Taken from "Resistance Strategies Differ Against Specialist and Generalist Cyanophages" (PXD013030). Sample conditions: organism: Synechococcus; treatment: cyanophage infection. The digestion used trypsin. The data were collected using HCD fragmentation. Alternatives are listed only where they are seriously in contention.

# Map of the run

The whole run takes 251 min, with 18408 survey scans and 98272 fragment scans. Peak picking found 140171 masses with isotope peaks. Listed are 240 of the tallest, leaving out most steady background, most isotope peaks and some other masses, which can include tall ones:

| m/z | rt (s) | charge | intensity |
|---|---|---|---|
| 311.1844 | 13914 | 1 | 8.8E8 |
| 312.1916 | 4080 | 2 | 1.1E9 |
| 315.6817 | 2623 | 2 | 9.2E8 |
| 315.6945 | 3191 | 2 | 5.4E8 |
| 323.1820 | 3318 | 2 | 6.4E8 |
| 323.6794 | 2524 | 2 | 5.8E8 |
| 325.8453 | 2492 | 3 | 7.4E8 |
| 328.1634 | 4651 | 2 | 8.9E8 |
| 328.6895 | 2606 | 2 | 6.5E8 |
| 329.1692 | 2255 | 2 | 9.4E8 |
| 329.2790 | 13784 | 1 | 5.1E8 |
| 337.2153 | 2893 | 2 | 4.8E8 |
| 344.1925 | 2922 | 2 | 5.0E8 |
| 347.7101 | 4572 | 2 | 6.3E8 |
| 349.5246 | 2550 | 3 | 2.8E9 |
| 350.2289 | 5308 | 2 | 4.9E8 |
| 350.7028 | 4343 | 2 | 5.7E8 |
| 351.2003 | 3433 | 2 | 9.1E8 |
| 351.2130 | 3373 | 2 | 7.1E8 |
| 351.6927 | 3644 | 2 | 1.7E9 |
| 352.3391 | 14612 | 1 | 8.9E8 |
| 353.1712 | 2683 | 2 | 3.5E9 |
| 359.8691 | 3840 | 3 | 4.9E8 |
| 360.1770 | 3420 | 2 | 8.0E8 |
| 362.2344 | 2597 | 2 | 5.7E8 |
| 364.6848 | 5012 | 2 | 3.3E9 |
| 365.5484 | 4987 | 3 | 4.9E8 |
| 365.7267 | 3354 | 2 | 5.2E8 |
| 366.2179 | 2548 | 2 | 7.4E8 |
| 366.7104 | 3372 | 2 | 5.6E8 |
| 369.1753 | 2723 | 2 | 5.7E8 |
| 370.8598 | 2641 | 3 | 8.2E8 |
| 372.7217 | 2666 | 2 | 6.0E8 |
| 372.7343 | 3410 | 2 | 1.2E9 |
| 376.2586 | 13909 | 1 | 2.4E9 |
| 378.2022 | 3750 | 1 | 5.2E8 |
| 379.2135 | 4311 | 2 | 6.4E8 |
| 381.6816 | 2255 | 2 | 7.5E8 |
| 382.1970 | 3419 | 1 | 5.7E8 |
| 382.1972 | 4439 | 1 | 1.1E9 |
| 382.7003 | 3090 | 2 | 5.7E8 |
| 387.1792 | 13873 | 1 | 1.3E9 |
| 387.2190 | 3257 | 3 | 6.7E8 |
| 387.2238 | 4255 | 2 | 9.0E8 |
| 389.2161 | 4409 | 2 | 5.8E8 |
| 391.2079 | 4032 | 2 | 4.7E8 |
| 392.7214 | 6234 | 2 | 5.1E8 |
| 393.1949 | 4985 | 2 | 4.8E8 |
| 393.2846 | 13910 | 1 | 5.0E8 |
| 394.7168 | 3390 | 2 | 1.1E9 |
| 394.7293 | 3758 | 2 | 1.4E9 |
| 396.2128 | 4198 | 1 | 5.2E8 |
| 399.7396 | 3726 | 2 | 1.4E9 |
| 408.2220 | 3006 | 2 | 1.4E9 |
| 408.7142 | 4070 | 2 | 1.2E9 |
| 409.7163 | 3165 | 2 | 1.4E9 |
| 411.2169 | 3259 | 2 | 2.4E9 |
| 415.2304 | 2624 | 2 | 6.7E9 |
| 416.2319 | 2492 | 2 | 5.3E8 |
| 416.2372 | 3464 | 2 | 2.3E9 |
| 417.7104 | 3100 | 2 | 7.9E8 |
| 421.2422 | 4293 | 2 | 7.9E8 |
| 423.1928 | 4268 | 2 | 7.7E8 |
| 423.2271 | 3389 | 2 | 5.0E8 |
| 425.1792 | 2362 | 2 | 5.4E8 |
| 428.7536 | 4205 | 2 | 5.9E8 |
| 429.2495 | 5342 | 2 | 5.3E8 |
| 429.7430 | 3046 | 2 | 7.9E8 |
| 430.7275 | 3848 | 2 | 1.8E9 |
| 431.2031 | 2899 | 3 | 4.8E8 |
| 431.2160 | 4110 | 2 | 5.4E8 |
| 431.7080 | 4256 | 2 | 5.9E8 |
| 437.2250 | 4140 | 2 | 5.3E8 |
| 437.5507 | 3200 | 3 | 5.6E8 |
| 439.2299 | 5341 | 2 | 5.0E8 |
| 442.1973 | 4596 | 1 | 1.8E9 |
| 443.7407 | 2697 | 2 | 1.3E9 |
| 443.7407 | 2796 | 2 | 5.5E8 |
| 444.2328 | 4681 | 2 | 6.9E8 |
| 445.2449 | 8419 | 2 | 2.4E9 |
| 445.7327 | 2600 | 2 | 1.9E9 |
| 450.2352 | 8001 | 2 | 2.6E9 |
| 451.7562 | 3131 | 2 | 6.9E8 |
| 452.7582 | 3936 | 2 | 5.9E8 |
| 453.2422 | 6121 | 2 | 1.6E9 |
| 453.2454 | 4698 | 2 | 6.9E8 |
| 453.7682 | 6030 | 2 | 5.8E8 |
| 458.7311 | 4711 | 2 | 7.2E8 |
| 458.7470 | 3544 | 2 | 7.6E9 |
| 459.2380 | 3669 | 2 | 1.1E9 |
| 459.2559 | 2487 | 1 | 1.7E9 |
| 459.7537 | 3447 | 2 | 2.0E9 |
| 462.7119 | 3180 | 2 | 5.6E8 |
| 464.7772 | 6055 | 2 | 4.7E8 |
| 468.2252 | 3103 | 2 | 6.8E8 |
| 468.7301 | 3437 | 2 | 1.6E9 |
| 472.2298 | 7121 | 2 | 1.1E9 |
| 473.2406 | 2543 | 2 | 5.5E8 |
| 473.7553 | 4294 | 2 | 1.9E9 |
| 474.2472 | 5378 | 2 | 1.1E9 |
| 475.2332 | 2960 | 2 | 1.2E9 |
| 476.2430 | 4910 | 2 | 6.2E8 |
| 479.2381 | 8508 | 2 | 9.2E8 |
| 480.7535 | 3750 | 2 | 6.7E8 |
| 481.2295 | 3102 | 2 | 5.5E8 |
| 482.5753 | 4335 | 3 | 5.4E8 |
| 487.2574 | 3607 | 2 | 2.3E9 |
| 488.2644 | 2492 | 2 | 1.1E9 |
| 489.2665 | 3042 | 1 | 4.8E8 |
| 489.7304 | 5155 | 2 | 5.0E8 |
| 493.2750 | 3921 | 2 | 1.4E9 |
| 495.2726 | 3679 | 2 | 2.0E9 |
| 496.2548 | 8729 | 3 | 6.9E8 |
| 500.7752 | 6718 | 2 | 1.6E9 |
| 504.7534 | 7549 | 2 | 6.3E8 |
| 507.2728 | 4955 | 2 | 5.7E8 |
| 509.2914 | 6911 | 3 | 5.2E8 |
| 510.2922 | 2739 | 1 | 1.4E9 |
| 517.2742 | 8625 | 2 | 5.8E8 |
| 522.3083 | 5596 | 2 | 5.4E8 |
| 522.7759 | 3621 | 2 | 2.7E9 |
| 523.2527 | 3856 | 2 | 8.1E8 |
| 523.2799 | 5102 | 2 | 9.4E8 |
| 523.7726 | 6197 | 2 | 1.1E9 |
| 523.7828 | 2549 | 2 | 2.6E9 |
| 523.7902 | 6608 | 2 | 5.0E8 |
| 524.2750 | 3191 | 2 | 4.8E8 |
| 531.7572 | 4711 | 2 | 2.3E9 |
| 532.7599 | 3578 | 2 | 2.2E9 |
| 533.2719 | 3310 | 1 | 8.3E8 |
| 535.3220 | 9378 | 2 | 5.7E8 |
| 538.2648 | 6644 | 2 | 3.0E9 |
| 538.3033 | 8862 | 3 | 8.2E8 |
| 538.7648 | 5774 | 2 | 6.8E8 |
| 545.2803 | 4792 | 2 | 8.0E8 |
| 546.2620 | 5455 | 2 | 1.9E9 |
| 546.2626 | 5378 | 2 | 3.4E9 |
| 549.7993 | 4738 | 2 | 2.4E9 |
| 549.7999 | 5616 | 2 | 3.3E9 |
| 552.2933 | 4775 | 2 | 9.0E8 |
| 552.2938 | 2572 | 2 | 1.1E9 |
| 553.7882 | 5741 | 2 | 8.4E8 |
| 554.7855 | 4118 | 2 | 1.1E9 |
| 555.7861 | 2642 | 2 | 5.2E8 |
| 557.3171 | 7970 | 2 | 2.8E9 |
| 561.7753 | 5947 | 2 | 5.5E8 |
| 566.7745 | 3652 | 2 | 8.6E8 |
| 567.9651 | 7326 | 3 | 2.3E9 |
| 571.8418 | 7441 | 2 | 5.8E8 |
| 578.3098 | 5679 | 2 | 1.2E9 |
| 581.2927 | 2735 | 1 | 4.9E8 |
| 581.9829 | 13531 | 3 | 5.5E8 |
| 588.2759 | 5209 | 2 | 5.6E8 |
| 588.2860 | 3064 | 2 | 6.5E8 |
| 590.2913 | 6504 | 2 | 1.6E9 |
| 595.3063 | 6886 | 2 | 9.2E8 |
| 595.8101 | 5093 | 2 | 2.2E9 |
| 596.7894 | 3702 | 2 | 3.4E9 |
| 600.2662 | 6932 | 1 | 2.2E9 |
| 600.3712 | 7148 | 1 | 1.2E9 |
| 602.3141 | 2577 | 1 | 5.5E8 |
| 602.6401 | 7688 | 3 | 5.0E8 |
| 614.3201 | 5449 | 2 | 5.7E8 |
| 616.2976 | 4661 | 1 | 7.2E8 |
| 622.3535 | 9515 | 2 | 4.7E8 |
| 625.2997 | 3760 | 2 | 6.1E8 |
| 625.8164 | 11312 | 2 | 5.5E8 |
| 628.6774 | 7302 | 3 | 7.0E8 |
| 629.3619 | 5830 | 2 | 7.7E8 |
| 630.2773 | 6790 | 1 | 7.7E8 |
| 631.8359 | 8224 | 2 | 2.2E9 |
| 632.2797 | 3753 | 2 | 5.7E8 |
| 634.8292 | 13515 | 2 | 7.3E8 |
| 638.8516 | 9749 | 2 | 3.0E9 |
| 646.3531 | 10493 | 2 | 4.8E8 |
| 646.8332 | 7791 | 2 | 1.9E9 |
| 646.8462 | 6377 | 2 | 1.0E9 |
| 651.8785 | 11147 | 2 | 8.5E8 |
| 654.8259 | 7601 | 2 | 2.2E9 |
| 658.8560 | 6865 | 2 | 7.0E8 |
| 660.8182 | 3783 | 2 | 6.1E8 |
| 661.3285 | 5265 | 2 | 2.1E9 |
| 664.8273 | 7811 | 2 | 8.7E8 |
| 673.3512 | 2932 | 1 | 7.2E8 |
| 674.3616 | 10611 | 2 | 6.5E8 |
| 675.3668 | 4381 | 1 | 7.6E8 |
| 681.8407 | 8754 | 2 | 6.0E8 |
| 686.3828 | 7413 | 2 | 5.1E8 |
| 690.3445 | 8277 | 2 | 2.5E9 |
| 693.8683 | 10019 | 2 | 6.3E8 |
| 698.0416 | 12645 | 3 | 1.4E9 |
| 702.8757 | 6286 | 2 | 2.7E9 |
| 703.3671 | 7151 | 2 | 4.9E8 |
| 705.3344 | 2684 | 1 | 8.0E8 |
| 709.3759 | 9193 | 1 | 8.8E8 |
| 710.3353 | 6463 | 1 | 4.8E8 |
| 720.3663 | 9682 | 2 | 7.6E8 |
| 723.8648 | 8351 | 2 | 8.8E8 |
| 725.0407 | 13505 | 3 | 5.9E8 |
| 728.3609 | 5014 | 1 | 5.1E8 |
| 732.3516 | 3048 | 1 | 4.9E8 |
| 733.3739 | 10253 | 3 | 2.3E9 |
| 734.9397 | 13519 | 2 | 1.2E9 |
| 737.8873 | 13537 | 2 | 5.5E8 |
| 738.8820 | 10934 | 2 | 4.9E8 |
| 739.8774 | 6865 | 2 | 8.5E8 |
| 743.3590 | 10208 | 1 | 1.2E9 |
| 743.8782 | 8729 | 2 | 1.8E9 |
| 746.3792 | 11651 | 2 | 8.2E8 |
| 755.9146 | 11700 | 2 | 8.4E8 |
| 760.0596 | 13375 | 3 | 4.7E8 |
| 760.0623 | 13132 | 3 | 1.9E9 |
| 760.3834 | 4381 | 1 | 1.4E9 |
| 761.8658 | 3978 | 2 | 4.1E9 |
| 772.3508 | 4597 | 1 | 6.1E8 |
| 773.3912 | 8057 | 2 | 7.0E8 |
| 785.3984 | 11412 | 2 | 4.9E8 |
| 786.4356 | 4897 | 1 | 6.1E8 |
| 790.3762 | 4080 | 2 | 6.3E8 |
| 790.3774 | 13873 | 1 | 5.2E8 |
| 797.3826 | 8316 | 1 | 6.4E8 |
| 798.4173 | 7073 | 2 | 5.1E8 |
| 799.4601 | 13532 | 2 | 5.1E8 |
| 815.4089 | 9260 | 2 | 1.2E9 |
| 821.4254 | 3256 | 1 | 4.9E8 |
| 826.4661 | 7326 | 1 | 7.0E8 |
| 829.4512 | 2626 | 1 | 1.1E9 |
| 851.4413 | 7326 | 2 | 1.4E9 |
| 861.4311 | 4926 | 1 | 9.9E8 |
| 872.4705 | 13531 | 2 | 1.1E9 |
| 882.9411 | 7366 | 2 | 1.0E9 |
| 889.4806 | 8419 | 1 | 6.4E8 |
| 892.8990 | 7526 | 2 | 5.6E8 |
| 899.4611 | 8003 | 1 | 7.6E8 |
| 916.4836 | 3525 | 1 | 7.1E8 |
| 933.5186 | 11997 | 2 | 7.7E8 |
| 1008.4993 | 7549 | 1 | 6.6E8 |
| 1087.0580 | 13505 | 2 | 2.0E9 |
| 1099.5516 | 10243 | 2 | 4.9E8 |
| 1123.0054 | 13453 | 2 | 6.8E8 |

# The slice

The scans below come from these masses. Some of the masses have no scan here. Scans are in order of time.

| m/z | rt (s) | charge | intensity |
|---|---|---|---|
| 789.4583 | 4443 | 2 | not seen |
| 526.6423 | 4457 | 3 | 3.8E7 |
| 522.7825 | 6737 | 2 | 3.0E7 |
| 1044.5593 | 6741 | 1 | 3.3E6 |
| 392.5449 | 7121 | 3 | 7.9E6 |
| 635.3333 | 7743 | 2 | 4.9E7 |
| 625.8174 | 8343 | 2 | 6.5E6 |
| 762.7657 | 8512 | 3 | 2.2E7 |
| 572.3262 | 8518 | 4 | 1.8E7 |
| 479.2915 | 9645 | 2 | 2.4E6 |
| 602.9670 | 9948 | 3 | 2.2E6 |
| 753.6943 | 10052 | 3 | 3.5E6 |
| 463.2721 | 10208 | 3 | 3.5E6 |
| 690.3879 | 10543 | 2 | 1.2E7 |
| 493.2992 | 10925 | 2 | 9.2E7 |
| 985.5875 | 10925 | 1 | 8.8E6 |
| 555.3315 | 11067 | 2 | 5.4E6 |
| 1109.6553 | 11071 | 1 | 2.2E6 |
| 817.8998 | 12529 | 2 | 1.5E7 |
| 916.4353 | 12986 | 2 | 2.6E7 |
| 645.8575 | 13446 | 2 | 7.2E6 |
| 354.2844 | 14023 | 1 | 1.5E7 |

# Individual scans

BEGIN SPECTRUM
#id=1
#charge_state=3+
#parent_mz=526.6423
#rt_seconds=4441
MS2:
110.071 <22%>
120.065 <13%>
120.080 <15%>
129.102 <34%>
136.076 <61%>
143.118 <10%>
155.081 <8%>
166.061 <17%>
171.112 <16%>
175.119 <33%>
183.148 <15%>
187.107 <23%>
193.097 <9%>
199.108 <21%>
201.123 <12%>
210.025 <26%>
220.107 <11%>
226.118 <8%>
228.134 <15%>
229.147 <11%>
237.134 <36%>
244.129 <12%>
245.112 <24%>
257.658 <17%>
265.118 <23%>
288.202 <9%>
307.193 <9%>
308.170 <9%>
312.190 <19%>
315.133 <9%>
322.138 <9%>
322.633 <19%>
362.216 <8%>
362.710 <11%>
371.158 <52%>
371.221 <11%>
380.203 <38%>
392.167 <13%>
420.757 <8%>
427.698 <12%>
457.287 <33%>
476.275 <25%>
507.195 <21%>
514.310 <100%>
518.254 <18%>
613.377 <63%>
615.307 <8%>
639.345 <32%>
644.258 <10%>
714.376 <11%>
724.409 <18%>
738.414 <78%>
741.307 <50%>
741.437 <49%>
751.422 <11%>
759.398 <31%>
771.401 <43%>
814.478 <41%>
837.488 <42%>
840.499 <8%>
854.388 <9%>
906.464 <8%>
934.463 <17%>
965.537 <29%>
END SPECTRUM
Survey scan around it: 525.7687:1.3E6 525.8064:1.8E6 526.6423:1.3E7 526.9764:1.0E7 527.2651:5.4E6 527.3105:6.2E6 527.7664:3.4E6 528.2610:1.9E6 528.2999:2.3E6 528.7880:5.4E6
Proposed peptide: KPQVGEVVQVGPGKR
Confidence: very high, 99%
Fragment assignments: y1 at 175.12 | y4++ at 229.15 | y5++ at 257.66 | y6++ at 307.19 | y7-NH3++ at 362.71 | y7++ at 371.22 | y8++ at 420.76 | y4 at 457.29 | y5 at 514.31 | y6 at 613.38 | b6 at 639.35 | y7-NH3 at 724.41 | b7 at 738.41 | y7 at 741.44 | b8 at 837.49 | y8 at 840.50 | b9 at 965.54

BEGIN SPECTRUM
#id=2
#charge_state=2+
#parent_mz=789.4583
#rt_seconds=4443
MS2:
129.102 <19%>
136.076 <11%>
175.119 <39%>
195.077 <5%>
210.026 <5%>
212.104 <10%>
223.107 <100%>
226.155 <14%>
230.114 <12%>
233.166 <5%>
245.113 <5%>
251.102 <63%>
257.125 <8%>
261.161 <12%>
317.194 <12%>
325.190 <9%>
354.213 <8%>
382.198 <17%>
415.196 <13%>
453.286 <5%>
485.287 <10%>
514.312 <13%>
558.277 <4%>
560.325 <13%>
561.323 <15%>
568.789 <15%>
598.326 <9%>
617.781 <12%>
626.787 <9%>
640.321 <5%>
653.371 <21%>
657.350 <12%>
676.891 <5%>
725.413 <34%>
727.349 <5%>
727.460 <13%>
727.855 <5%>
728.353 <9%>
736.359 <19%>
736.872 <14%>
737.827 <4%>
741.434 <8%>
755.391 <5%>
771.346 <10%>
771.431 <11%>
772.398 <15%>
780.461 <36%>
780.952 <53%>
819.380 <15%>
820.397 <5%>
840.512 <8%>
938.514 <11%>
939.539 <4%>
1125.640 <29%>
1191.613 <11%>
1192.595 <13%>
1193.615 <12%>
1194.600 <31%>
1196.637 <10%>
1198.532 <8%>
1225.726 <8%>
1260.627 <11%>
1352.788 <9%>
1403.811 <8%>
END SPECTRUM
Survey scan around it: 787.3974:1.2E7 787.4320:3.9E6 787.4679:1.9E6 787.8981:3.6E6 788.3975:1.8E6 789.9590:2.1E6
Same neutral mass as scan 1, at another charge and at about the same time. The peaks in common include that scan's y1, y5, y7 and y8.
Proposed peptide: KPQVGEVVQVGPGKR
Confidence: very high, 99%
Fragment assignments: y1 at 175.12 | int GPG at 212.10 | b2 at 226.16 | int PQV at 325.19 | b3 at 354.21 | b4 at 453.29 | y5 at 514.31 | b11++ at 561.32 | y13++ at 676.89 | y14++ at 725.41 | y7 at 741.43 | prec-H2O++ at 780.46 | prec-NH3++ at 780.95 | y8 at 840.51 | y11 at 1125.64 | y13 at 1352.79 | b14 at 1403.81

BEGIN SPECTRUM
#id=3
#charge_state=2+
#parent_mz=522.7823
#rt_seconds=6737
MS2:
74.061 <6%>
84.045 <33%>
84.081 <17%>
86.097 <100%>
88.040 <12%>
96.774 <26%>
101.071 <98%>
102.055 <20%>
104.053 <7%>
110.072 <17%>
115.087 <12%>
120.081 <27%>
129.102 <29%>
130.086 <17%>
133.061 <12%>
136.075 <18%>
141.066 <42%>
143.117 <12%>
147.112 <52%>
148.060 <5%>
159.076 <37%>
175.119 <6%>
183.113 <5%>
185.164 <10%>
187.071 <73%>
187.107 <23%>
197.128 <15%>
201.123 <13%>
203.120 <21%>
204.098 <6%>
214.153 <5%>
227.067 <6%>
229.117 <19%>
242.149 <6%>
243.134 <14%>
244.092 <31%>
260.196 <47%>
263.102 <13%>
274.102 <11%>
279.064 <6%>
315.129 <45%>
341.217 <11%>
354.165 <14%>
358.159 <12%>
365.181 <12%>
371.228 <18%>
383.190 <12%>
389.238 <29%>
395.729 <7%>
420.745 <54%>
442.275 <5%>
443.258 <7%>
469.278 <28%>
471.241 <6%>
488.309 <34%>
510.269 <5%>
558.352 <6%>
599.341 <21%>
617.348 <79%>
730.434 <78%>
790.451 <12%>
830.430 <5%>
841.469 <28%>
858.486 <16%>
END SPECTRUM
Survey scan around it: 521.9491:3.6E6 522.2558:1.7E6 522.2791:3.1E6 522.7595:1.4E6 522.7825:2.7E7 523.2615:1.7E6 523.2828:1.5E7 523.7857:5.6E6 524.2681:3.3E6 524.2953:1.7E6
Proposed peptide: ADQLEVELK
Confidence: very high, 99%
Fragment assignments: Imm-E-H2O at 84.05 | Imm-K-NH3 at 84.08 | Imm-L/I at 86.10 | Imm-D at 88.04 | Imm-Q at 101.07 | Imm-E at 102.06 | y1-H2O at 129.10 | y1-NH3 at 130.09 | y1 at 147.11 | a2 at 159.08 | b2 at 187.07 | int EV-CO at 201.12 | int QL-CO at 214.15 | int EV at 229.12 | int QL at 242.15 | int LE at 243.13 | int DQ at 244.09 | y2 at 260.20 | b3 at 315.13 | int EVE at 358.16 | y3-H2O at 371.23 | y3 at 389.24 | y7-H2O++ at 420.75 | int LEVE at 471.24 | y4 at 488.31 | y5-H2O at 599.34 | y5 at 617.35 | y6 at 730.43 | y7-NH3 at 841.47 | y7 at 858.49

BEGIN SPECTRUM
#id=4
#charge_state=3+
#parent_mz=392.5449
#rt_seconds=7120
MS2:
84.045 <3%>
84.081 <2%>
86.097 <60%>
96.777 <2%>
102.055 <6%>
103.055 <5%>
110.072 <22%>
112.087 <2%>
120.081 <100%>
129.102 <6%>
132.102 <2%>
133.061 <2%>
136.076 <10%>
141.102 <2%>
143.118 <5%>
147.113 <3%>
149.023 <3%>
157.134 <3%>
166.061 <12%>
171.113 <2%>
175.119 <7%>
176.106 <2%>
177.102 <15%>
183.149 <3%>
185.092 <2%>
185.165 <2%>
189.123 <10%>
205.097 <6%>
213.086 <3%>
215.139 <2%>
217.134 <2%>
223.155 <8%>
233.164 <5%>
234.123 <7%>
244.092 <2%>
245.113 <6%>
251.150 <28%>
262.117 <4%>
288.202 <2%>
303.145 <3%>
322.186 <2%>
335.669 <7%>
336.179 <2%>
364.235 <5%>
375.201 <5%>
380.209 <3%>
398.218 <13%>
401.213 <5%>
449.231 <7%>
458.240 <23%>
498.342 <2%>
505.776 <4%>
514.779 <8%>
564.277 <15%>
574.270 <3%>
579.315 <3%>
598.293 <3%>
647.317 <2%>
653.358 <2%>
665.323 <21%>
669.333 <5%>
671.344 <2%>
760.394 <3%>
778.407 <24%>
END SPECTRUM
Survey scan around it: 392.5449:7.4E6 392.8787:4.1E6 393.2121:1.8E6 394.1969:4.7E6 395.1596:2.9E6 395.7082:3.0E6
Proposed peptide: FIHLTYRPE
Confidence: very high, 99%
Fragment assignments: Imm-E-H2O at 84.05 | Imm-L/I at 86.10 | Imm-E at 102.06 | Imm-H at 110.07 | Imm-R-NH3 at 112.09 | Imm-F at 120.08 | Imm-Y at 136.08 | int LT at 215.14 | int IH-CO at 223.16 | a2 at 233.16 | y2 at 245.11 | int IH at 251.15 | int IHL at 364.24 | b3-H2O at 380.21 | b3 at 398.22 | y3 at 401.21 | y7-H2O++ at 449.23 | y7++ at 458.24 | b8-H2O++ at 505.78 | y4 at 564.28 | y5-H2O at 647.32 | y5 at 665.32 | y6-H2O at 760.39 | y6 at 778.41

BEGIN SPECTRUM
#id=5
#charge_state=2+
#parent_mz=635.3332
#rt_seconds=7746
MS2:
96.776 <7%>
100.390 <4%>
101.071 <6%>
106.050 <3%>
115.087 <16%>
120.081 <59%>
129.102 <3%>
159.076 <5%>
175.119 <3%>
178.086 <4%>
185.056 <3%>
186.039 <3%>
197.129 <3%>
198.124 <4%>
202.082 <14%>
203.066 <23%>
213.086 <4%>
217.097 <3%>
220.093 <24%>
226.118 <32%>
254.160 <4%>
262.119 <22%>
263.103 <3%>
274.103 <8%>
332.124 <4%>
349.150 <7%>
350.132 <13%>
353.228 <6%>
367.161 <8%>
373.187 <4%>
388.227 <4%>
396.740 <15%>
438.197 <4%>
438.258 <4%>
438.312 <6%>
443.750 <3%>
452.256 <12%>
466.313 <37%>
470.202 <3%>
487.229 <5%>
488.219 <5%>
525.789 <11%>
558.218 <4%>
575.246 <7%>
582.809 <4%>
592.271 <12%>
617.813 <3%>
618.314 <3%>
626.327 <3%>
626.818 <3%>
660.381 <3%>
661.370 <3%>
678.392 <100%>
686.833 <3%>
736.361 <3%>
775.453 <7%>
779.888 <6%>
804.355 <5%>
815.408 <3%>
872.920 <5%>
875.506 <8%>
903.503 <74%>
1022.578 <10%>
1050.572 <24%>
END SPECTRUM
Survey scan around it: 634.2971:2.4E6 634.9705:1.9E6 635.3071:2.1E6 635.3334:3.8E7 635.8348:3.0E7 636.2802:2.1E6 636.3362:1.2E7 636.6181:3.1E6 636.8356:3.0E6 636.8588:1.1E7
Proposed peptide: RPVLPDPQFNS
Confidence: very high, 99%
Fragment assignments: Imm-Q at 101.07 | y1 at 106.05 | Imm-F at 120.08 | int PV at 197.13 | int PQ-CO at 198.12 | y2-H2O at 202.08 | y2-NH3 at 203.07 | int PD at 213.09 | y2 at 220.09 | int PQ at 226.12 | b2 at 254.16 | int FN at 262.12 | y3-H2O at 349.15 | y3-NH3 at 350.13 | b3 at 353.23 | y3 at 367.16 | int PQF at 373.19 | b7++ at 388.23 | int PDPQ at 438.20 | b8++ at 452.26 | b4 at 466.31 | int PQFN at 487.23 | b9++ at 525.79 | y5-NH3 at 575.25 | b10++ at 582.81 | y5 at 592.27 | prec-H2O++ at 626.33 | prec-NH3++ at 626.82 | b6-H2O at 660.38 | b6-NH3 at 661.37 | b6 at 678.39 | y7 at 804.36 | a8 at 875.51 | b8 at 903.50 | a9 at 1022.58 | b9 at 1050.57

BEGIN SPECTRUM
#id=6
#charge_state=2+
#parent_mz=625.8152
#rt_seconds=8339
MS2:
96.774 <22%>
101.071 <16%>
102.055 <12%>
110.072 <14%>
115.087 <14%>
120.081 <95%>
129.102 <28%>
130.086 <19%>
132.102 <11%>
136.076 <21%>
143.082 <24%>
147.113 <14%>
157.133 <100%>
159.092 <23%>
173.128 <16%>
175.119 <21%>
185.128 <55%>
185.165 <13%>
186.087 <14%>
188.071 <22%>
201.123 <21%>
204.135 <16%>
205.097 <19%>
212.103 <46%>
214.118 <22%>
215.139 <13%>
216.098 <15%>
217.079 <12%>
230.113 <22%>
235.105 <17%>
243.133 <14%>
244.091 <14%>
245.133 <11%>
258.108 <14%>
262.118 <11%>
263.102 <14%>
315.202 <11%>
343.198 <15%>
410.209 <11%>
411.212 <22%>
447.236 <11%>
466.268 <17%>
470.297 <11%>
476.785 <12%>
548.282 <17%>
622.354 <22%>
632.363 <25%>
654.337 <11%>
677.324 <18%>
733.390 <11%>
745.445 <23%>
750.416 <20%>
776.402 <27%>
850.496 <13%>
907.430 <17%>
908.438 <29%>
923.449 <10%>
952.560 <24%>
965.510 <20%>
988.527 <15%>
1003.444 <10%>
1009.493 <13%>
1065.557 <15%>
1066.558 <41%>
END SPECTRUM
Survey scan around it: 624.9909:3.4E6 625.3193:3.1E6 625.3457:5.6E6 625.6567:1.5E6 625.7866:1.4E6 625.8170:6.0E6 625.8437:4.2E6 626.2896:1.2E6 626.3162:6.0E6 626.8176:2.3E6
Proposed peptide: FDNEIDVASLK
Confidence: moderate, 70%
Not ruled out: another sequence or form (very low, 30%)
Fragment assignments: Imm-E at 102.06 | Imm-F at 120.08 | y1-H2O at 129.10 | y1-NH3 at 130.09 | y1 at 147.11 | a2 at 235.11 | b2 at 263.10 | y6 at 632.36 | y7 at 745.45 | y9 at 988.53

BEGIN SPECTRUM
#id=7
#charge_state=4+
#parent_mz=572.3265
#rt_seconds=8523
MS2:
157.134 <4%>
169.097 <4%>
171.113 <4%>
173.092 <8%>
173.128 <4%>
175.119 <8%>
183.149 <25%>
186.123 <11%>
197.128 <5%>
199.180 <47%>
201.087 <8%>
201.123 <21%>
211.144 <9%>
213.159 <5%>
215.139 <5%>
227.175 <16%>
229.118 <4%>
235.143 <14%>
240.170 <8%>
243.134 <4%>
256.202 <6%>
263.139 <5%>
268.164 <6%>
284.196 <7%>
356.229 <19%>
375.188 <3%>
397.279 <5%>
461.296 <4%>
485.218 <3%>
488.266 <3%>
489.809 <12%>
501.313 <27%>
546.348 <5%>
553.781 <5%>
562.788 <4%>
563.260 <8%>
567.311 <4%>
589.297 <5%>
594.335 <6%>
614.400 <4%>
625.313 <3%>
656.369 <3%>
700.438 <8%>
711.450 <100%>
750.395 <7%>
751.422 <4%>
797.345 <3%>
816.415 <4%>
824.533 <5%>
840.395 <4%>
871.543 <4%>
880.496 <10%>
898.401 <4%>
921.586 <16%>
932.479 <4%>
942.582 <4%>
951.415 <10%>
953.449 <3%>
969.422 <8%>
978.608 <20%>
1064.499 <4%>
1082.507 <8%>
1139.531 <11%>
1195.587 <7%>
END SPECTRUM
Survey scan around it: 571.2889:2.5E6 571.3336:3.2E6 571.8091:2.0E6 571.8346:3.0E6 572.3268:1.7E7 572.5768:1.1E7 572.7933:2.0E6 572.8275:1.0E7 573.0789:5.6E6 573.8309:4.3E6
Proposed peptide: IIETADHTAATAIGPIPLPTKR
Confidence: high, 90%
Fragment assignments: int IG at 171.11 | int TA at 173.09 | y1 at 175.12 | int PI-CO at 183.15 | a2 at 199.18 | int PI at 211.14 | int IE-CO at 215.14 | b2 at 227.18 | int IE at 243.13 | int IGP at 268.16 | y6++ at 356.23 | y8++ at 461.30 | y9++ at 489.81 | y4 at 501.31 | y10++ at 546.35 | b11-H2O++ at 553.78 | b12-H2O++ at 589.30 | y5 at 614.40 | b6-H2O at 625.31 | y6 at 711.45 | y7 at 824.53 | y8 at 921.59 | y9 at 978.61 | b12 at 1195.59

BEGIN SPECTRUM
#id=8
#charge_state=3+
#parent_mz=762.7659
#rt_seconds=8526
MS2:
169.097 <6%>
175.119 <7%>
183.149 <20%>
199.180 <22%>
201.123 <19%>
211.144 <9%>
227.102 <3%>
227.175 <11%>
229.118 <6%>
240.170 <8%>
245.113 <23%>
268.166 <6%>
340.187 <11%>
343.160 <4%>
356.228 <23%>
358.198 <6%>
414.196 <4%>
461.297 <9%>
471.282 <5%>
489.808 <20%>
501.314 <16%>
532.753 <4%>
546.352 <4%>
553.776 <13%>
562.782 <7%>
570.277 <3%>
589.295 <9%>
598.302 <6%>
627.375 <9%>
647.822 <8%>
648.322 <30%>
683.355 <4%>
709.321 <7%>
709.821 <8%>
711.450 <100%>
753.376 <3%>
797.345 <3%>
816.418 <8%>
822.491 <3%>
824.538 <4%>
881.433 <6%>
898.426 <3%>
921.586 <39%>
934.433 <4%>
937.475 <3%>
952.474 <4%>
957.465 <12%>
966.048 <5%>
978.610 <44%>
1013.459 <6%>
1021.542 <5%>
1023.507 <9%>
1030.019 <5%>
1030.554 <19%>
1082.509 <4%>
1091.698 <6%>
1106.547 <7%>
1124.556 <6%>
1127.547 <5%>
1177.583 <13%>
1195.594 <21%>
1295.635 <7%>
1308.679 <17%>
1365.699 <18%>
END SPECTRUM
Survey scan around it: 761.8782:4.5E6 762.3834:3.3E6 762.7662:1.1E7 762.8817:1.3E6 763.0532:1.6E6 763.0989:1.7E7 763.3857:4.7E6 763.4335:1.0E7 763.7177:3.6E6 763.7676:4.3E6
The same neutral mass as scan 7, in a different charge state and at about the same time. The peaks in common include that scan's y6, y6++, y7, y8, y8++, y9, y9++ and y10++.
Proposed peptide: IIETADHTAATAIGPIPLPTKR
Confidence: very high, 99%
Fragment assignments: y1 at 175.12 | int PI-CO at 183.15 | a2 at 199.18 | int PI at 211.14 | b2 at 227.18 | int IGP at 268.17 | y6++ at 356.23 | y8++ at 461.30 | y9++ at 489.81 | y4 at 501.31 | y10++ at 546.35 | b11-H2O++ at 553.78 | b11++ at 562.78 | b12-H2O++ at 589.30 | b12++ at 598.30 | b14++ at 683.36 | y6 at 711.45 | y7 at 824.54 | b8 at 881.43 | y8 at 921.59 | b9 at 952.47 | y9 at 978.61 | b10 at 1023.51 | y20++ at 1030.55 | y10 at 1091.70 | b11-H2O at 1106.55 | b11 at 1124.56 | b12-H2O at 1177.58 | b12 at 1195.59 | b13 at 1308.68 | b14 at 1365.70

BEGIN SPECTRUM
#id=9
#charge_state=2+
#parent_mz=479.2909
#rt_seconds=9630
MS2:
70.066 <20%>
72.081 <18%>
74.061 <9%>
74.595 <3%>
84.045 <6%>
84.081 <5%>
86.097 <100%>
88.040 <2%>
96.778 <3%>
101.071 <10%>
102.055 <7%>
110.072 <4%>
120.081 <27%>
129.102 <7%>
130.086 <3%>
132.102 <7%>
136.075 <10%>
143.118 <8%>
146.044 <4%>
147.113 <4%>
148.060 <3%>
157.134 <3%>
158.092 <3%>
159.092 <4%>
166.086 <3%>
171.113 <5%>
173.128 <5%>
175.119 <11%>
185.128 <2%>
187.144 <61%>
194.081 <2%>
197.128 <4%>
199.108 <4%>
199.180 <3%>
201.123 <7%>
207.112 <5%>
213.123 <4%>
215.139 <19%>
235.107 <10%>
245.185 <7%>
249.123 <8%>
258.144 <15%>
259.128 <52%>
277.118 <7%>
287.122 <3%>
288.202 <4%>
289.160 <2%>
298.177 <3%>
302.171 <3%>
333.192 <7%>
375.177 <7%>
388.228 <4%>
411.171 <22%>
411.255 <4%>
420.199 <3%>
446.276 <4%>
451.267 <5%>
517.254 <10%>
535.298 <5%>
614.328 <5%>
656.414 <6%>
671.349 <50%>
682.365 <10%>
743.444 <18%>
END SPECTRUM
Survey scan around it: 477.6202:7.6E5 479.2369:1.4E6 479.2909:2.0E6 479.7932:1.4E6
Proposed peptide: TLSPLLWK
Confidence: moderate, 65%
Not ruled out: another sequence or form (very low, 35%)
Fragment assignments: Imm-P at 70.07 | a1 at 74.06 | Imm-K-NH3 at 84.08 | Imm-L/I at 86.10 | y1-H2O at 129.10 | y1-NH3 at 130.09 | y1 at 147.11 | Imm-W at 159.09 | a2 at 187.14 | b2-H2O at 197.13 | b2 at 215.14 | int LSP at 298.18 | b3 at 302.17 | y2 at 333.19 | y3 at 446.28 | y5 at 656.41 | y6 at 743.44

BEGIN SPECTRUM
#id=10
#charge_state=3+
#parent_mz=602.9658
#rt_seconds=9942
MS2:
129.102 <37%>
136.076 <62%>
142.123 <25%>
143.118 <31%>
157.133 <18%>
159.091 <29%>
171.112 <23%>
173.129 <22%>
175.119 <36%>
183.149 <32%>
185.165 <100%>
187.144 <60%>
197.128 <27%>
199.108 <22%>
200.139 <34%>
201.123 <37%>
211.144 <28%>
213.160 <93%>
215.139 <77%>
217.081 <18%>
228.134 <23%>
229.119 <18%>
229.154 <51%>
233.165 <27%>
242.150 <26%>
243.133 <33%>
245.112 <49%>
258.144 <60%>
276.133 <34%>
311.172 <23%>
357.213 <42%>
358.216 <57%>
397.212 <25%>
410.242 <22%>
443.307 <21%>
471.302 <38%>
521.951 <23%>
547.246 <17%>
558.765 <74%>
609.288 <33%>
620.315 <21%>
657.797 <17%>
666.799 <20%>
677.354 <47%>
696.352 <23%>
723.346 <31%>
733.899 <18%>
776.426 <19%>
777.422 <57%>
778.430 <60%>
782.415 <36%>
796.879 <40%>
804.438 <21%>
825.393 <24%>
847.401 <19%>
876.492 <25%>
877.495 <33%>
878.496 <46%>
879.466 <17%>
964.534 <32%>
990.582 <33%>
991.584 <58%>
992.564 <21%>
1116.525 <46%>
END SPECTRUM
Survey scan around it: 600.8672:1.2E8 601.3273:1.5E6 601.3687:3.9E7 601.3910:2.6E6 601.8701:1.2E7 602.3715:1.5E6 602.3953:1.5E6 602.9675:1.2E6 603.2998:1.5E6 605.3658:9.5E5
Proposed peptide: LTFLDTPGHEAFTAMR
Confidence: very high, 99%
Fragment assignments: y1 at 175.12 | a2 at 187.14 | b2-H2O at 197.13 | b2 at 215.14 | y10++ at 558.77 | y11++ at 609.29 | y12-H2O++ at 657.80 | y12++ at 666.80 | y6 at 696.35 | y13++ at 723.35 | y14++ at 796.88 | y7 at 825.39 | y15++ at 847.40 | y10 at 1116.53

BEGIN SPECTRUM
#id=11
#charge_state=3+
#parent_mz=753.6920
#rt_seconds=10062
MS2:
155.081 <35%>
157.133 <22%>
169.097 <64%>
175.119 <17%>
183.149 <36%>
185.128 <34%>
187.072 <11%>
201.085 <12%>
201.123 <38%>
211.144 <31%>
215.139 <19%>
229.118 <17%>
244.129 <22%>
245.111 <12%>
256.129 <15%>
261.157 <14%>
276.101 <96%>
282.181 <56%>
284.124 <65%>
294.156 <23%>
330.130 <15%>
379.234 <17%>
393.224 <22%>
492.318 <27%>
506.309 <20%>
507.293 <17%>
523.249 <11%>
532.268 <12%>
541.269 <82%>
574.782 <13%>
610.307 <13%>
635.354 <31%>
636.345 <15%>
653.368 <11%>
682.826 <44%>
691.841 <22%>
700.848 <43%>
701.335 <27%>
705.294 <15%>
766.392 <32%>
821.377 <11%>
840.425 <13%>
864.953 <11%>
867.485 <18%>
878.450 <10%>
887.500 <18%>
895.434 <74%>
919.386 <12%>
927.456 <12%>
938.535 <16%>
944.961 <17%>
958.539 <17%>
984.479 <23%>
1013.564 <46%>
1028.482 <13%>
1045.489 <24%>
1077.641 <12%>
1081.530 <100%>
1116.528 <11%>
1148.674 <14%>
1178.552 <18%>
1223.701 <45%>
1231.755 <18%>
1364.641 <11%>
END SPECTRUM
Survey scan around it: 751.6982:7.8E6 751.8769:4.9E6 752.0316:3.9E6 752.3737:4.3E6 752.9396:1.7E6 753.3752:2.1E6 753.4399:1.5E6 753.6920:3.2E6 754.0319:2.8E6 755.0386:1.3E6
Proposed peptide: GHVVIEMEPGEPGSGFEFVNK
Confidence: high, 90%
Fragment assignments: y2-NH3 at 244.13 | y2 at 261.16 | int EPG at 284.12 | b3 at 294.16 | b4 at 393.22 | b5 at 506.31 | y4 at 507.29 | y10-H2O++ at 532.27 | y10++ at 541.27 | b6 at 635.35 | y13++ at 682.83 | b7 at 766.39 | y7 at 840.43 | b8 at 895.43 | y8 at 927.46 | y9 at 984.48 | y10 at 1081.53 | b11 at 1178.55 | y13 at 1364.64

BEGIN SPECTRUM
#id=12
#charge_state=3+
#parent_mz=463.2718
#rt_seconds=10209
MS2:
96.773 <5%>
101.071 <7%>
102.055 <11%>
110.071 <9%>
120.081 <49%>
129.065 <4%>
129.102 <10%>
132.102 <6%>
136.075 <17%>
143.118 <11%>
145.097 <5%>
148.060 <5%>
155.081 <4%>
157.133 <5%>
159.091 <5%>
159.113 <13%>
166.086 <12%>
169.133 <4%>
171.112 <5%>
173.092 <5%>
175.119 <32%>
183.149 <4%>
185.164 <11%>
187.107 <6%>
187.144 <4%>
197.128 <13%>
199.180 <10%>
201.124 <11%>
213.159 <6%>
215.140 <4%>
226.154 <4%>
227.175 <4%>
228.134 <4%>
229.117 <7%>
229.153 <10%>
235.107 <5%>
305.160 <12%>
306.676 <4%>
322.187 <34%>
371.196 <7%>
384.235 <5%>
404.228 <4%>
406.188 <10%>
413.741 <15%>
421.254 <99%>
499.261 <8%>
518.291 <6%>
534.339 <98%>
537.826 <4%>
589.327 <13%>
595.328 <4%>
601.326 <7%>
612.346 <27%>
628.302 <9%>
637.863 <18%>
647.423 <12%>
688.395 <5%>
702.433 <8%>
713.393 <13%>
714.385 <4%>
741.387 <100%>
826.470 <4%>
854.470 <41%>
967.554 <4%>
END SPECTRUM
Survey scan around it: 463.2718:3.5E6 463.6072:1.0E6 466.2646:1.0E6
Proposed peptide: LNRLDEIIVFR
Confidence: very high, 99%
Fragment assignments: Imm-E at 102.06 | Imm-F at 120.08 | y1 at 175.12 | int IV-CO at 185.16 | int II-CO at 199.18 | int LD-CO at 201.12 | int IV at 213.16 | int II at 227.18 | b2 at 228.13 | int LD at 229.12 | y2-NH3 at 305.16 | b5++ at 306.68 | y2 at 322.19 | b6++ at 371.20 | b3 at 384.24 | y3-NH3 at 404.23 | y3 at 421.25 | int NRLD at 499.26 | y4 at 534.34 | b5 at 612.35 | y10++ at 637.86 | y5 at 647.42 | a6 at 713.39 | b6 at 741.39 | b7 at 854.47 | b8 at 967.55

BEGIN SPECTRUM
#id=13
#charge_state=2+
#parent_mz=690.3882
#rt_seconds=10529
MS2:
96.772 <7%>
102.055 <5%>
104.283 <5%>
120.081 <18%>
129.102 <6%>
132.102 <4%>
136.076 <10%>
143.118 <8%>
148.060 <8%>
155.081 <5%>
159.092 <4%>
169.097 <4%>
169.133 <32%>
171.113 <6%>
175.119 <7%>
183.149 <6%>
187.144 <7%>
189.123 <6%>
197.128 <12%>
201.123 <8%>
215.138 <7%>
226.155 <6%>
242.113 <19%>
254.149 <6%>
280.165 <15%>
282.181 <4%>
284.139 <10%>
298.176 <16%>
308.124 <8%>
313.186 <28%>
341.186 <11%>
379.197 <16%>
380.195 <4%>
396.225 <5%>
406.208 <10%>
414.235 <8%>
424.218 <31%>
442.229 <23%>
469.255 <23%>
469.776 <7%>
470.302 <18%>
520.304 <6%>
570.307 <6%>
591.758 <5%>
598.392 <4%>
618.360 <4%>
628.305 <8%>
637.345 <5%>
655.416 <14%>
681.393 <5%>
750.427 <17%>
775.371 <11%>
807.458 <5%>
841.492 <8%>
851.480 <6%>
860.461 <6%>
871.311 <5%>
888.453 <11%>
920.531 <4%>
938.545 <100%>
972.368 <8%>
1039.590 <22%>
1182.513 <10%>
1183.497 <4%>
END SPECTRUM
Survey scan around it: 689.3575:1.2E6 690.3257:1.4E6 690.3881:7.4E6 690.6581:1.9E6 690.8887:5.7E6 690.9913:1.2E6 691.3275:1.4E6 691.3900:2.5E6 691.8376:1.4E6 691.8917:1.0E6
Proposed peptide: SGPVTPWGKPALGL
Confidence: very high, 99%
Fragment assignments: y1 at 132.10 | Imm-W at 159.09 | y2-H2O at 171.11 | y2 at 189.12 | b3 at 242.11 | int GPV at 254.15 | int PVT-H2O at 280.17 | int PAL at 282.18 | int PVT at 298.18 | a5 at 414.24 | b5-H2O at 424.22 | b5 at 442.23 | int PWGK at 469.26 | y9++ at 469.78 | y5 at 470.30 | y10++ at 520.30 | y6 at 598.39 | y12++ at 618.36 | int PWGKPA at 637.35 | y7 at 655.42 | y8 at 841.49 | y9 at 938.55 | y10 at 1039.59

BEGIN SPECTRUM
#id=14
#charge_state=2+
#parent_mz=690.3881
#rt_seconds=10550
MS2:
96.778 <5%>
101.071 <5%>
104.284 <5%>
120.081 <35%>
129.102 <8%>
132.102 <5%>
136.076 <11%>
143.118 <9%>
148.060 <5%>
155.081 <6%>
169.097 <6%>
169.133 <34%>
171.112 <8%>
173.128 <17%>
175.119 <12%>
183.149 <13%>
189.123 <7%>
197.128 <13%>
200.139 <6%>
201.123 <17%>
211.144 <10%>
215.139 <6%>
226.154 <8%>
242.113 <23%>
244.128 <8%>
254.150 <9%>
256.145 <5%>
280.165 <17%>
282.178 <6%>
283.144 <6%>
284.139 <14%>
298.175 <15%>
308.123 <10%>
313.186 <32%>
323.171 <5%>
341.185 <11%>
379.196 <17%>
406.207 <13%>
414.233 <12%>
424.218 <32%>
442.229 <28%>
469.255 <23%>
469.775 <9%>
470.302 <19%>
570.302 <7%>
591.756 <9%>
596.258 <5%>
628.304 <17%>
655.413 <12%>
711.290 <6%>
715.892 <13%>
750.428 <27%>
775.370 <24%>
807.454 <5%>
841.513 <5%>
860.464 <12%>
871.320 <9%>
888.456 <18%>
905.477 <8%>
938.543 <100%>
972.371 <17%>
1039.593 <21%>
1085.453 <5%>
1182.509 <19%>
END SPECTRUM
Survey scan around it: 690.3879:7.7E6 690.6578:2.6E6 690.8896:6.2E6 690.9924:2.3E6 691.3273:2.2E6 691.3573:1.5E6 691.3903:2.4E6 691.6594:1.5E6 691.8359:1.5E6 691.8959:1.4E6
The same precursor as scan 13 and at about the same time. The peaks in common include scan 13's b5, y1, y2, y5, y7, y9, y9++ and y10.
Proposed peptide: SGPVTPWGKPALGL
Confidence: very high, 99%
Fragment assignments: y1 at 132.10 | y2-H2O at 171.11 | y2 at 189.12 | b3 at 242.11 | int GPV at 254.15 | int PVT-H2O at 280.17 | int PAL at 282.18 | int PVT at 298.18 | a4 at 313.19 | b4-H2O at 323.17 | b4 at 341.19 | a5 at 414.23 | b5-H2O at 424.22 | b5 at 442.23 | int PWGK at 469.26 | y9++ at 469.78 | y5 at 470.30 | y7 at 655.41 | y9 at 938.54 | y10 at 1039.59

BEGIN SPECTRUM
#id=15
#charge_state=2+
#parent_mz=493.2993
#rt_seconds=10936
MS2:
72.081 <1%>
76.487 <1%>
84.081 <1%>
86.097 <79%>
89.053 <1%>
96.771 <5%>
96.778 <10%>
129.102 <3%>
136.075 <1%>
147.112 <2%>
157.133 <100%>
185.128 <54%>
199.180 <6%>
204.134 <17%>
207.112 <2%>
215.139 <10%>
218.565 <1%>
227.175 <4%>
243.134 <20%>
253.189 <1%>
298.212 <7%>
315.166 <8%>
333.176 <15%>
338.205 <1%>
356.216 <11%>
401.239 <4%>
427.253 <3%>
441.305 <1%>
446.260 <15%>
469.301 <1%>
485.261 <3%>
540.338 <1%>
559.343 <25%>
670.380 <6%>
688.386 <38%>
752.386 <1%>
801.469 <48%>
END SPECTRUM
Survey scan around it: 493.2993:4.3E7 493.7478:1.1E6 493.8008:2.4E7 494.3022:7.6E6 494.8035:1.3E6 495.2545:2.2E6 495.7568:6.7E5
Proposed peptide: ALLELLEGK
Confidence: very high, 99%
Fragment assignments: Imm-K-NH3 at 84.08 | Imm-L/I at 86.10 | y1-H2O at 129.10 | y1 at 147.11 | a2 at 157.13 | b2 at 185.13 | int LL-CO at 199.18 | y2 at 204.13 | int LE-CO at 215.14 | int LL at 227.18 | int LE at 243.13 | b3 at 298.21 | y3-H2O at 315.17 | y3 at 333.18 | int LLE-H2O at 338.21 | int LLE at 356.22 | y7++ at 401.24 | b4 at 427.25 | y4 at 446.26 | int LLEL at 469.30 | int ELLE at 485.26 | b5 at 540.34 | y5 at 559.34 | y6-H2O at 670.38 | y6 at 688.39 | y7 at 801.47

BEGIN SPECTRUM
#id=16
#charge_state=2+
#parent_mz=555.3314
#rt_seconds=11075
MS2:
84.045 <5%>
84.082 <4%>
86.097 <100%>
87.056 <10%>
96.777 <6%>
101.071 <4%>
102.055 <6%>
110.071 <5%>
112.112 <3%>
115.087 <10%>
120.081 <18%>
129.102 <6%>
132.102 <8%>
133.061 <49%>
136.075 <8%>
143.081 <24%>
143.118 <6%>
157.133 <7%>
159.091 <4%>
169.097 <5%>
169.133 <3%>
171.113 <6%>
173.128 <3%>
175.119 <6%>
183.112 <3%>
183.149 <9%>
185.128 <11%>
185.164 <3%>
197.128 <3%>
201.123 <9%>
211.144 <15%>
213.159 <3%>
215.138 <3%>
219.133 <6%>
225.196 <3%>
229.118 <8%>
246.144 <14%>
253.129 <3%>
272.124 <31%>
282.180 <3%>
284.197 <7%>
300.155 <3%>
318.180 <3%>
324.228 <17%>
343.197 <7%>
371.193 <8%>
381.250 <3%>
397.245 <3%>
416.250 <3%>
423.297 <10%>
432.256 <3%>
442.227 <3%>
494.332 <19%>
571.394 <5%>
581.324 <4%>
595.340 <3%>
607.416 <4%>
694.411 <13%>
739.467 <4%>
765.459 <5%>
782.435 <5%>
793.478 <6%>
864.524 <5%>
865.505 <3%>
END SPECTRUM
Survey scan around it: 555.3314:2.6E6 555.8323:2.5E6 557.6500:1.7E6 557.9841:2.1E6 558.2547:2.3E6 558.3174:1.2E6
Proposed peptide: AAEVPLIVAIN
Confidence: very high, 98%
Fragment assignments: Imm-E-H2O at 84.05 | Imm-L/I at 86.10 | Imm-N at 87.06 | Imm-E at 102.06 | a2 at 115.09 | y1 at 133.06 | b2 at 143.08 | int VA-CO at 143.12 | int AI-CO at 157.13 | int VP-CO at 169.13 | int VA at 171.11 | int PL-CO at 183.15 | int AI at 185.13 | int IV-CO at 185.16 | int VP at 197.13 | int PL at 211.14 | int IV at 213.16 | y2-NH3 at 229.12 | y2 at 246.14 | b3 at 272.12 | int IVA at 284.20 | y3-NH3 at 300.16 | int PLI at 324.23 | a4 at 343.20 | b4 at 371.19 | y4 at 416.25 | int VPLI at 423.30 | int PLIVA at 494.33 | b6 at 581.32 | int PLIVAI at 607.42 | b7 at 694.41 | y7 at 739.47 | b8 at 793.48 | b9 at 864.52

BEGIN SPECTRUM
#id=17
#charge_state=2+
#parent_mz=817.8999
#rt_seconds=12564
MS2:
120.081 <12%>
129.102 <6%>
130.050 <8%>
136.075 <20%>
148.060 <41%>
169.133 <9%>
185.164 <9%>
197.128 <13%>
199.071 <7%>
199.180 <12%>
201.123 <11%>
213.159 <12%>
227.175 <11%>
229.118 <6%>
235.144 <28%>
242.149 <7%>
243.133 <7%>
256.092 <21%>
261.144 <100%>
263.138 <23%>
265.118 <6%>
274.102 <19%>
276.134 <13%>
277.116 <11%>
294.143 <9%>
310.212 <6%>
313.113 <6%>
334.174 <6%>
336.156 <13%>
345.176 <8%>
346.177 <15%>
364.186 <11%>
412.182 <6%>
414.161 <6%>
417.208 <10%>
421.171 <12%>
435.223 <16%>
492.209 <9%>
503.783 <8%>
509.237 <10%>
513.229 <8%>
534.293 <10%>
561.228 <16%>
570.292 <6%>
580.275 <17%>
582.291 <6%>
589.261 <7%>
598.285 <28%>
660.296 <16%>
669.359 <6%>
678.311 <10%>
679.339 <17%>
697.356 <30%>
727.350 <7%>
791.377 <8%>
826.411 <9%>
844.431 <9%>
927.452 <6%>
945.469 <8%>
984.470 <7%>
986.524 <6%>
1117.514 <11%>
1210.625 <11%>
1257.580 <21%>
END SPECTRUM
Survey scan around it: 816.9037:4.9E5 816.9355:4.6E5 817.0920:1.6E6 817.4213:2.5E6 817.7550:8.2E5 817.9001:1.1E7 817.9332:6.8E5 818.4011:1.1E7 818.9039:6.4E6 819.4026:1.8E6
Proposed peptide: YVTYAVFTGDASILD
Confidence: very high, 99%
Fragment assignments: Imm-F at 120.08 | Imm-Y at 136.08 | y2-H2O at 229.12 | a2 at 235.14 | int TGD-H2O at 256.09 | b2 at 263.14 | int TGD at 274.10 | int YAV at 334.17 | int TYA at 336.16 | b3-H2O at 346.18 | b3 at 364.19 | int FTGD at 421.17 | int VTYA at 435.22 | b4-H2O at 509.24 | a5 at 570.29 | b5-H2O at 580.28 | b5 at 598.29 | a6 at 669.36 | b6-H2O at 679.34 | b6 at 697.36 | y8 at 791.38 | b7-H2O at 826.41 | b8-H2O at 927.45 | b8 at 945.47 | b10 at 1117.51 | b12-H2O at 1257.58

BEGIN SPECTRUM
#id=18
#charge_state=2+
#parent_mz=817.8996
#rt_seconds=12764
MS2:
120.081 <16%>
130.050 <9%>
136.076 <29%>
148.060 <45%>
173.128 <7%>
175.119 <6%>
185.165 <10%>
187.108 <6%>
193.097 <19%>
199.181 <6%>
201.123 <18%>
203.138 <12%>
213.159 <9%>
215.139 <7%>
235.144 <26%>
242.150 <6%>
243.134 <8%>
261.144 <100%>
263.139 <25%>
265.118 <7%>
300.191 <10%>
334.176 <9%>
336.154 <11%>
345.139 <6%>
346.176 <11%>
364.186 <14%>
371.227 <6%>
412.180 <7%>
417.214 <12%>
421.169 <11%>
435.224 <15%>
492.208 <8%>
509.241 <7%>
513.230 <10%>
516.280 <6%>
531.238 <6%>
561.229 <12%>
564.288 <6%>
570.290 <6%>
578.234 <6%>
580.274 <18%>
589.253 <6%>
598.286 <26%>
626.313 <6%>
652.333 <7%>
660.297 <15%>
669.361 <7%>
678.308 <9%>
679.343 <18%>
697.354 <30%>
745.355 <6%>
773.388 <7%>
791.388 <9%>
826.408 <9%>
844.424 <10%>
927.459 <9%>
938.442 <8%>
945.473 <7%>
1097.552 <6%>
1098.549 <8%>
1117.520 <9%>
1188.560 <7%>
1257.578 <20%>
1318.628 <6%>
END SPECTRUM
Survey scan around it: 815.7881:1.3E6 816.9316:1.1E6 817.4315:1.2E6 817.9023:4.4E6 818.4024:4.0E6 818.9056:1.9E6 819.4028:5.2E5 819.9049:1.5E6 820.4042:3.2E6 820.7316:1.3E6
Same precursor as scan 17, but 3 min later. The peaks in common include scan 17's b2, b3, b5, b6, b8 and b10.
Proposed peptide: YVTYAVFTGDASILD
Confidence: very high, 98%
Fragment assignments: Imm-F at 120.08 | Imm-Y at 136.08 | a2 at 235.14 | b2 at 263.14 | int YAV at 334.18 | int TYA at 336.15 | int TGDA at 345.14 | b3-H2O at 346.18 | b3 at 364.19 | int FTGD at 421.17 | int VTYA at 435.22 | b4-H2O at 509.24 | a5 at 570.29 | b5-H2O at 580.27 | b5 at 598.29 | a6 at 669.36 | b6-H2O at 679.34 | b6 at 697.35 | b7-H2O at 826.41 | b7 at 844.42 | b8-H2O at 927.46 | y9 at 938.44 | b8 at 945.47 | b10 at 1117.52 | b11 at 1188.56 | b12-H2O at 1257.58

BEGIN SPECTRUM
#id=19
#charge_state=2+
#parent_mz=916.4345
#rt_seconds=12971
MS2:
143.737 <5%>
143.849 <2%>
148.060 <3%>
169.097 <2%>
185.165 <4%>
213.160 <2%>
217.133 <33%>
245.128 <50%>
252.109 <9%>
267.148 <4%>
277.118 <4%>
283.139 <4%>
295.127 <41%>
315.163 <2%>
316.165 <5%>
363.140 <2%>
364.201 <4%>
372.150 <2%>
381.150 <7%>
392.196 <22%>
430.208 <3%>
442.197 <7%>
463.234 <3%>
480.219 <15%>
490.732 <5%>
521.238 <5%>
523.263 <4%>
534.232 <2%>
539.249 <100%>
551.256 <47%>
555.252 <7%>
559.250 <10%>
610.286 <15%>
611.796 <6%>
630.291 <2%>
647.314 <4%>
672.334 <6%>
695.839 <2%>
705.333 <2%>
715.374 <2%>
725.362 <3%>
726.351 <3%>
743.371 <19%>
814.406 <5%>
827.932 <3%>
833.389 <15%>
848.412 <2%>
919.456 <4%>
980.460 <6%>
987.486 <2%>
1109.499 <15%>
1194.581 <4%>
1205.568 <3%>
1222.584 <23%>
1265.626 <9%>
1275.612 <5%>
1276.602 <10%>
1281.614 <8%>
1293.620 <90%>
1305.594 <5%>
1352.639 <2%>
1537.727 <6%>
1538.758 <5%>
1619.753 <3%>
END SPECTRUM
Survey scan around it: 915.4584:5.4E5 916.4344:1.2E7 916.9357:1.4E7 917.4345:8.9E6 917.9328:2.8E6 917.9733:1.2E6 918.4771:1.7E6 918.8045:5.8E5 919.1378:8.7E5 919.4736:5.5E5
Proposed peptide: HNEVAPGQFEIAPFFE
Confidence: very high, 99%
Fragment assignments: y1 at 148.06 | int AP at 169.10 | int PF-CO at 217.13 | int PF at 245.13 | b2 at 252.11 | y2-H2O at 277.12 | int PGQ at 283.14 | y2 at 295.13 | int APF at 316.17 | b3-H2O at 363.14 | b3 at 381.15 | int PFF at 392.20 | int PGQF at 430.21 | y3 at 442.20 | int APFF at 463.23 | b4 at 480.22 | b9++ at 490.73 | y4-H2O at 521.24 | a5 at 523.26 | b5-NH3 at 534.23 | y4 at 539.25 | b5 at 551.26 | b10++ at 555.25 | int PGQFE at 559.25 | y5 at 610.29 | b11++ at 611.80 | b12++ at 647.31 | int PGQFEI at 672.33 | b13++ at 695.84 | b7 at 705.33 | b8 at 833.39 | b9 at 980.46 | b10 at 1109.50 | a11 at 1194.58 | b11 at 1222.58 | a12 at 1265.63 | b12-H2O at 1275.61 | b12-NH3 at 1276.60 | y11 at 1281.61 | b12 at 1293.62 | y12 at 1352.64

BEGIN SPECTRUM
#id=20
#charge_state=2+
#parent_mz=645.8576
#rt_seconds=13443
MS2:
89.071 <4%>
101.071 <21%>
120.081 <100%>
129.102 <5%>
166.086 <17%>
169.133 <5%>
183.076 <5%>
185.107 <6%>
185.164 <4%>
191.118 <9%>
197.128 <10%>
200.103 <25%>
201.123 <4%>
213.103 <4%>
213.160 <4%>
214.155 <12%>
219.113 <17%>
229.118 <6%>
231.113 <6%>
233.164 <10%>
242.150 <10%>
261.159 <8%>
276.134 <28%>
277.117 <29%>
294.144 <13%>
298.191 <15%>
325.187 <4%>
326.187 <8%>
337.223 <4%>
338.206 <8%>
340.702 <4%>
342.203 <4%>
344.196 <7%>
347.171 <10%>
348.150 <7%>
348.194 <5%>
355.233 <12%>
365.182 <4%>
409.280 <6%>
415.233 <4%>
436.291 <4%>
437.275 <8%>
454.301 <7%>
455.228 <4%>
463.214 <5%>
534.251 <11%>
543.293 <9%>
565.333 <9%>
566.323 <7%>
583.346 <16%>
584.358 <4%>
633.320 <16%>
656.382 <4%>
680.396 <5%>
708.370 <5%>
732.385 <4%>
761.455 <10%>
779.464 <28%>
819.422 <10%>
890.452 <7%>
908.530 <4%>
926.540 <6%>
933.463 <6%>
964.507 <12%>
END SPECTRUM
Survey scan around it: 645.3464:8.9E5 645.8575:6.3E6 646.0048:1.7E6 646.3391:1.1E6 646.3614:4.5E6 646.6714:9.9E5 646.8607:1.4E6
Proposed peptide: QILVEPVFAQF
Confidence: very high, 99%
Fragment assignments: a1 at 101.07 | Imm-F at 120.08 | y1 at 166.09 | int PV-CO at 169.13 | int LV-CO at 185.16 | int FA-CO at 191.12 | int PV at 197.13 | int AQ at 200.10 | int VE-CO at 201.12 | int LV at 213.16 | a2 at 214.16 | int FA at 219.11 | int VE at 229.12 | b2 at 242.15 | y2-H2O at 276.13 | y2-NH3 at 277.12 | y2 at 294.14 | b3-H2O at 337.22 | b3-NH3 at 338.21 | int LVE at 342.20 | int PVF at 344.20 | y3-H2O at 347.17 | b3 at 355.23 | y3 at 365.18 | int PVFA at 415.23 | b4-H2O at 436.29 | b4-NH3 at 437.28 | b4 at 454.30 | int PVFAQ at 543.29 | b5-H2O at 565.33 | b5-NH3 at 566.32 | b5 at 583.35 | b6 at 680.40 | y6 at 708.37 | b7-H2O at 761.46 | b7 at 779.46 | b8-H2O at 908.53 | b8 at 926.54

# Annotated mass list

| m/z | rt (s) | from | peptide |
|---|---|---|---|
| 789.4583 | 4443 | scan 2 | KPQVGEVVQVGPGKR |
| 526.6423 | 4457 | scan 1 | KPQVGEVVQVGPGKR |
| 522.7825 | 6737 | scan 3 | ADQLEVELK |
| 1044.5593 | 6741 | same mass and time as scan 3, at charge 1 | ADQLEVELK |
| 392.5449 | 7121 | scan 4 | FIHLTYRPE |
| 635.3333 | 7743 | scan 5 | RPVLPDPQFNS |
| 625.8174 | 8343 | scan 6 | FDNEIDVASLK (uncertain) |
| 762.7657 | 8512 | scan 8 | IIETADHTAATAIGPIPLPTKR |
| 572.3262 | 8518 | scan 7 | IIETADHTAATAIGPIPLPTKR |
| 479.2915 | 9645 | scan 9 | TLSPLLWK (uncertain) |
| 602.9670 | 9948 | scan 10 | LTFLDTPGHEAFTAMR |
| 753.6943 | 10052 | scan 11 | GHVVIEMEPGEPGSGFEFVNK |
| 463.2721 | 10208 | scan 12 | LNRLDEIIVFR |
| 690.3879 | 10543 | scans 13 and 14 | SGPVTPWGKPALGL |
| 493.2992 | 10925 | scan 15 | ALLELLEGK |
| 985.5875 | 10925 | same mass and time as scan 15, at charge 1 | ALLELLEGK |
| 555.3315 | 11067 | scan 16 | AAEVPLIVAIN |
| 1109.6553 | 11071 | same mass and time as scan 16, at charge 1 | AAEVPLIVAIN |
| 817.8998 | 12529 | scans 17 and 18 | YVTYAVFTGDASILD |
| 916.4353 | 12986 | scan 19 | HNEVAPGQFEIAPFFE |
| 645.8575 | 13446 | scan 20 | QILVEPVFAQF |
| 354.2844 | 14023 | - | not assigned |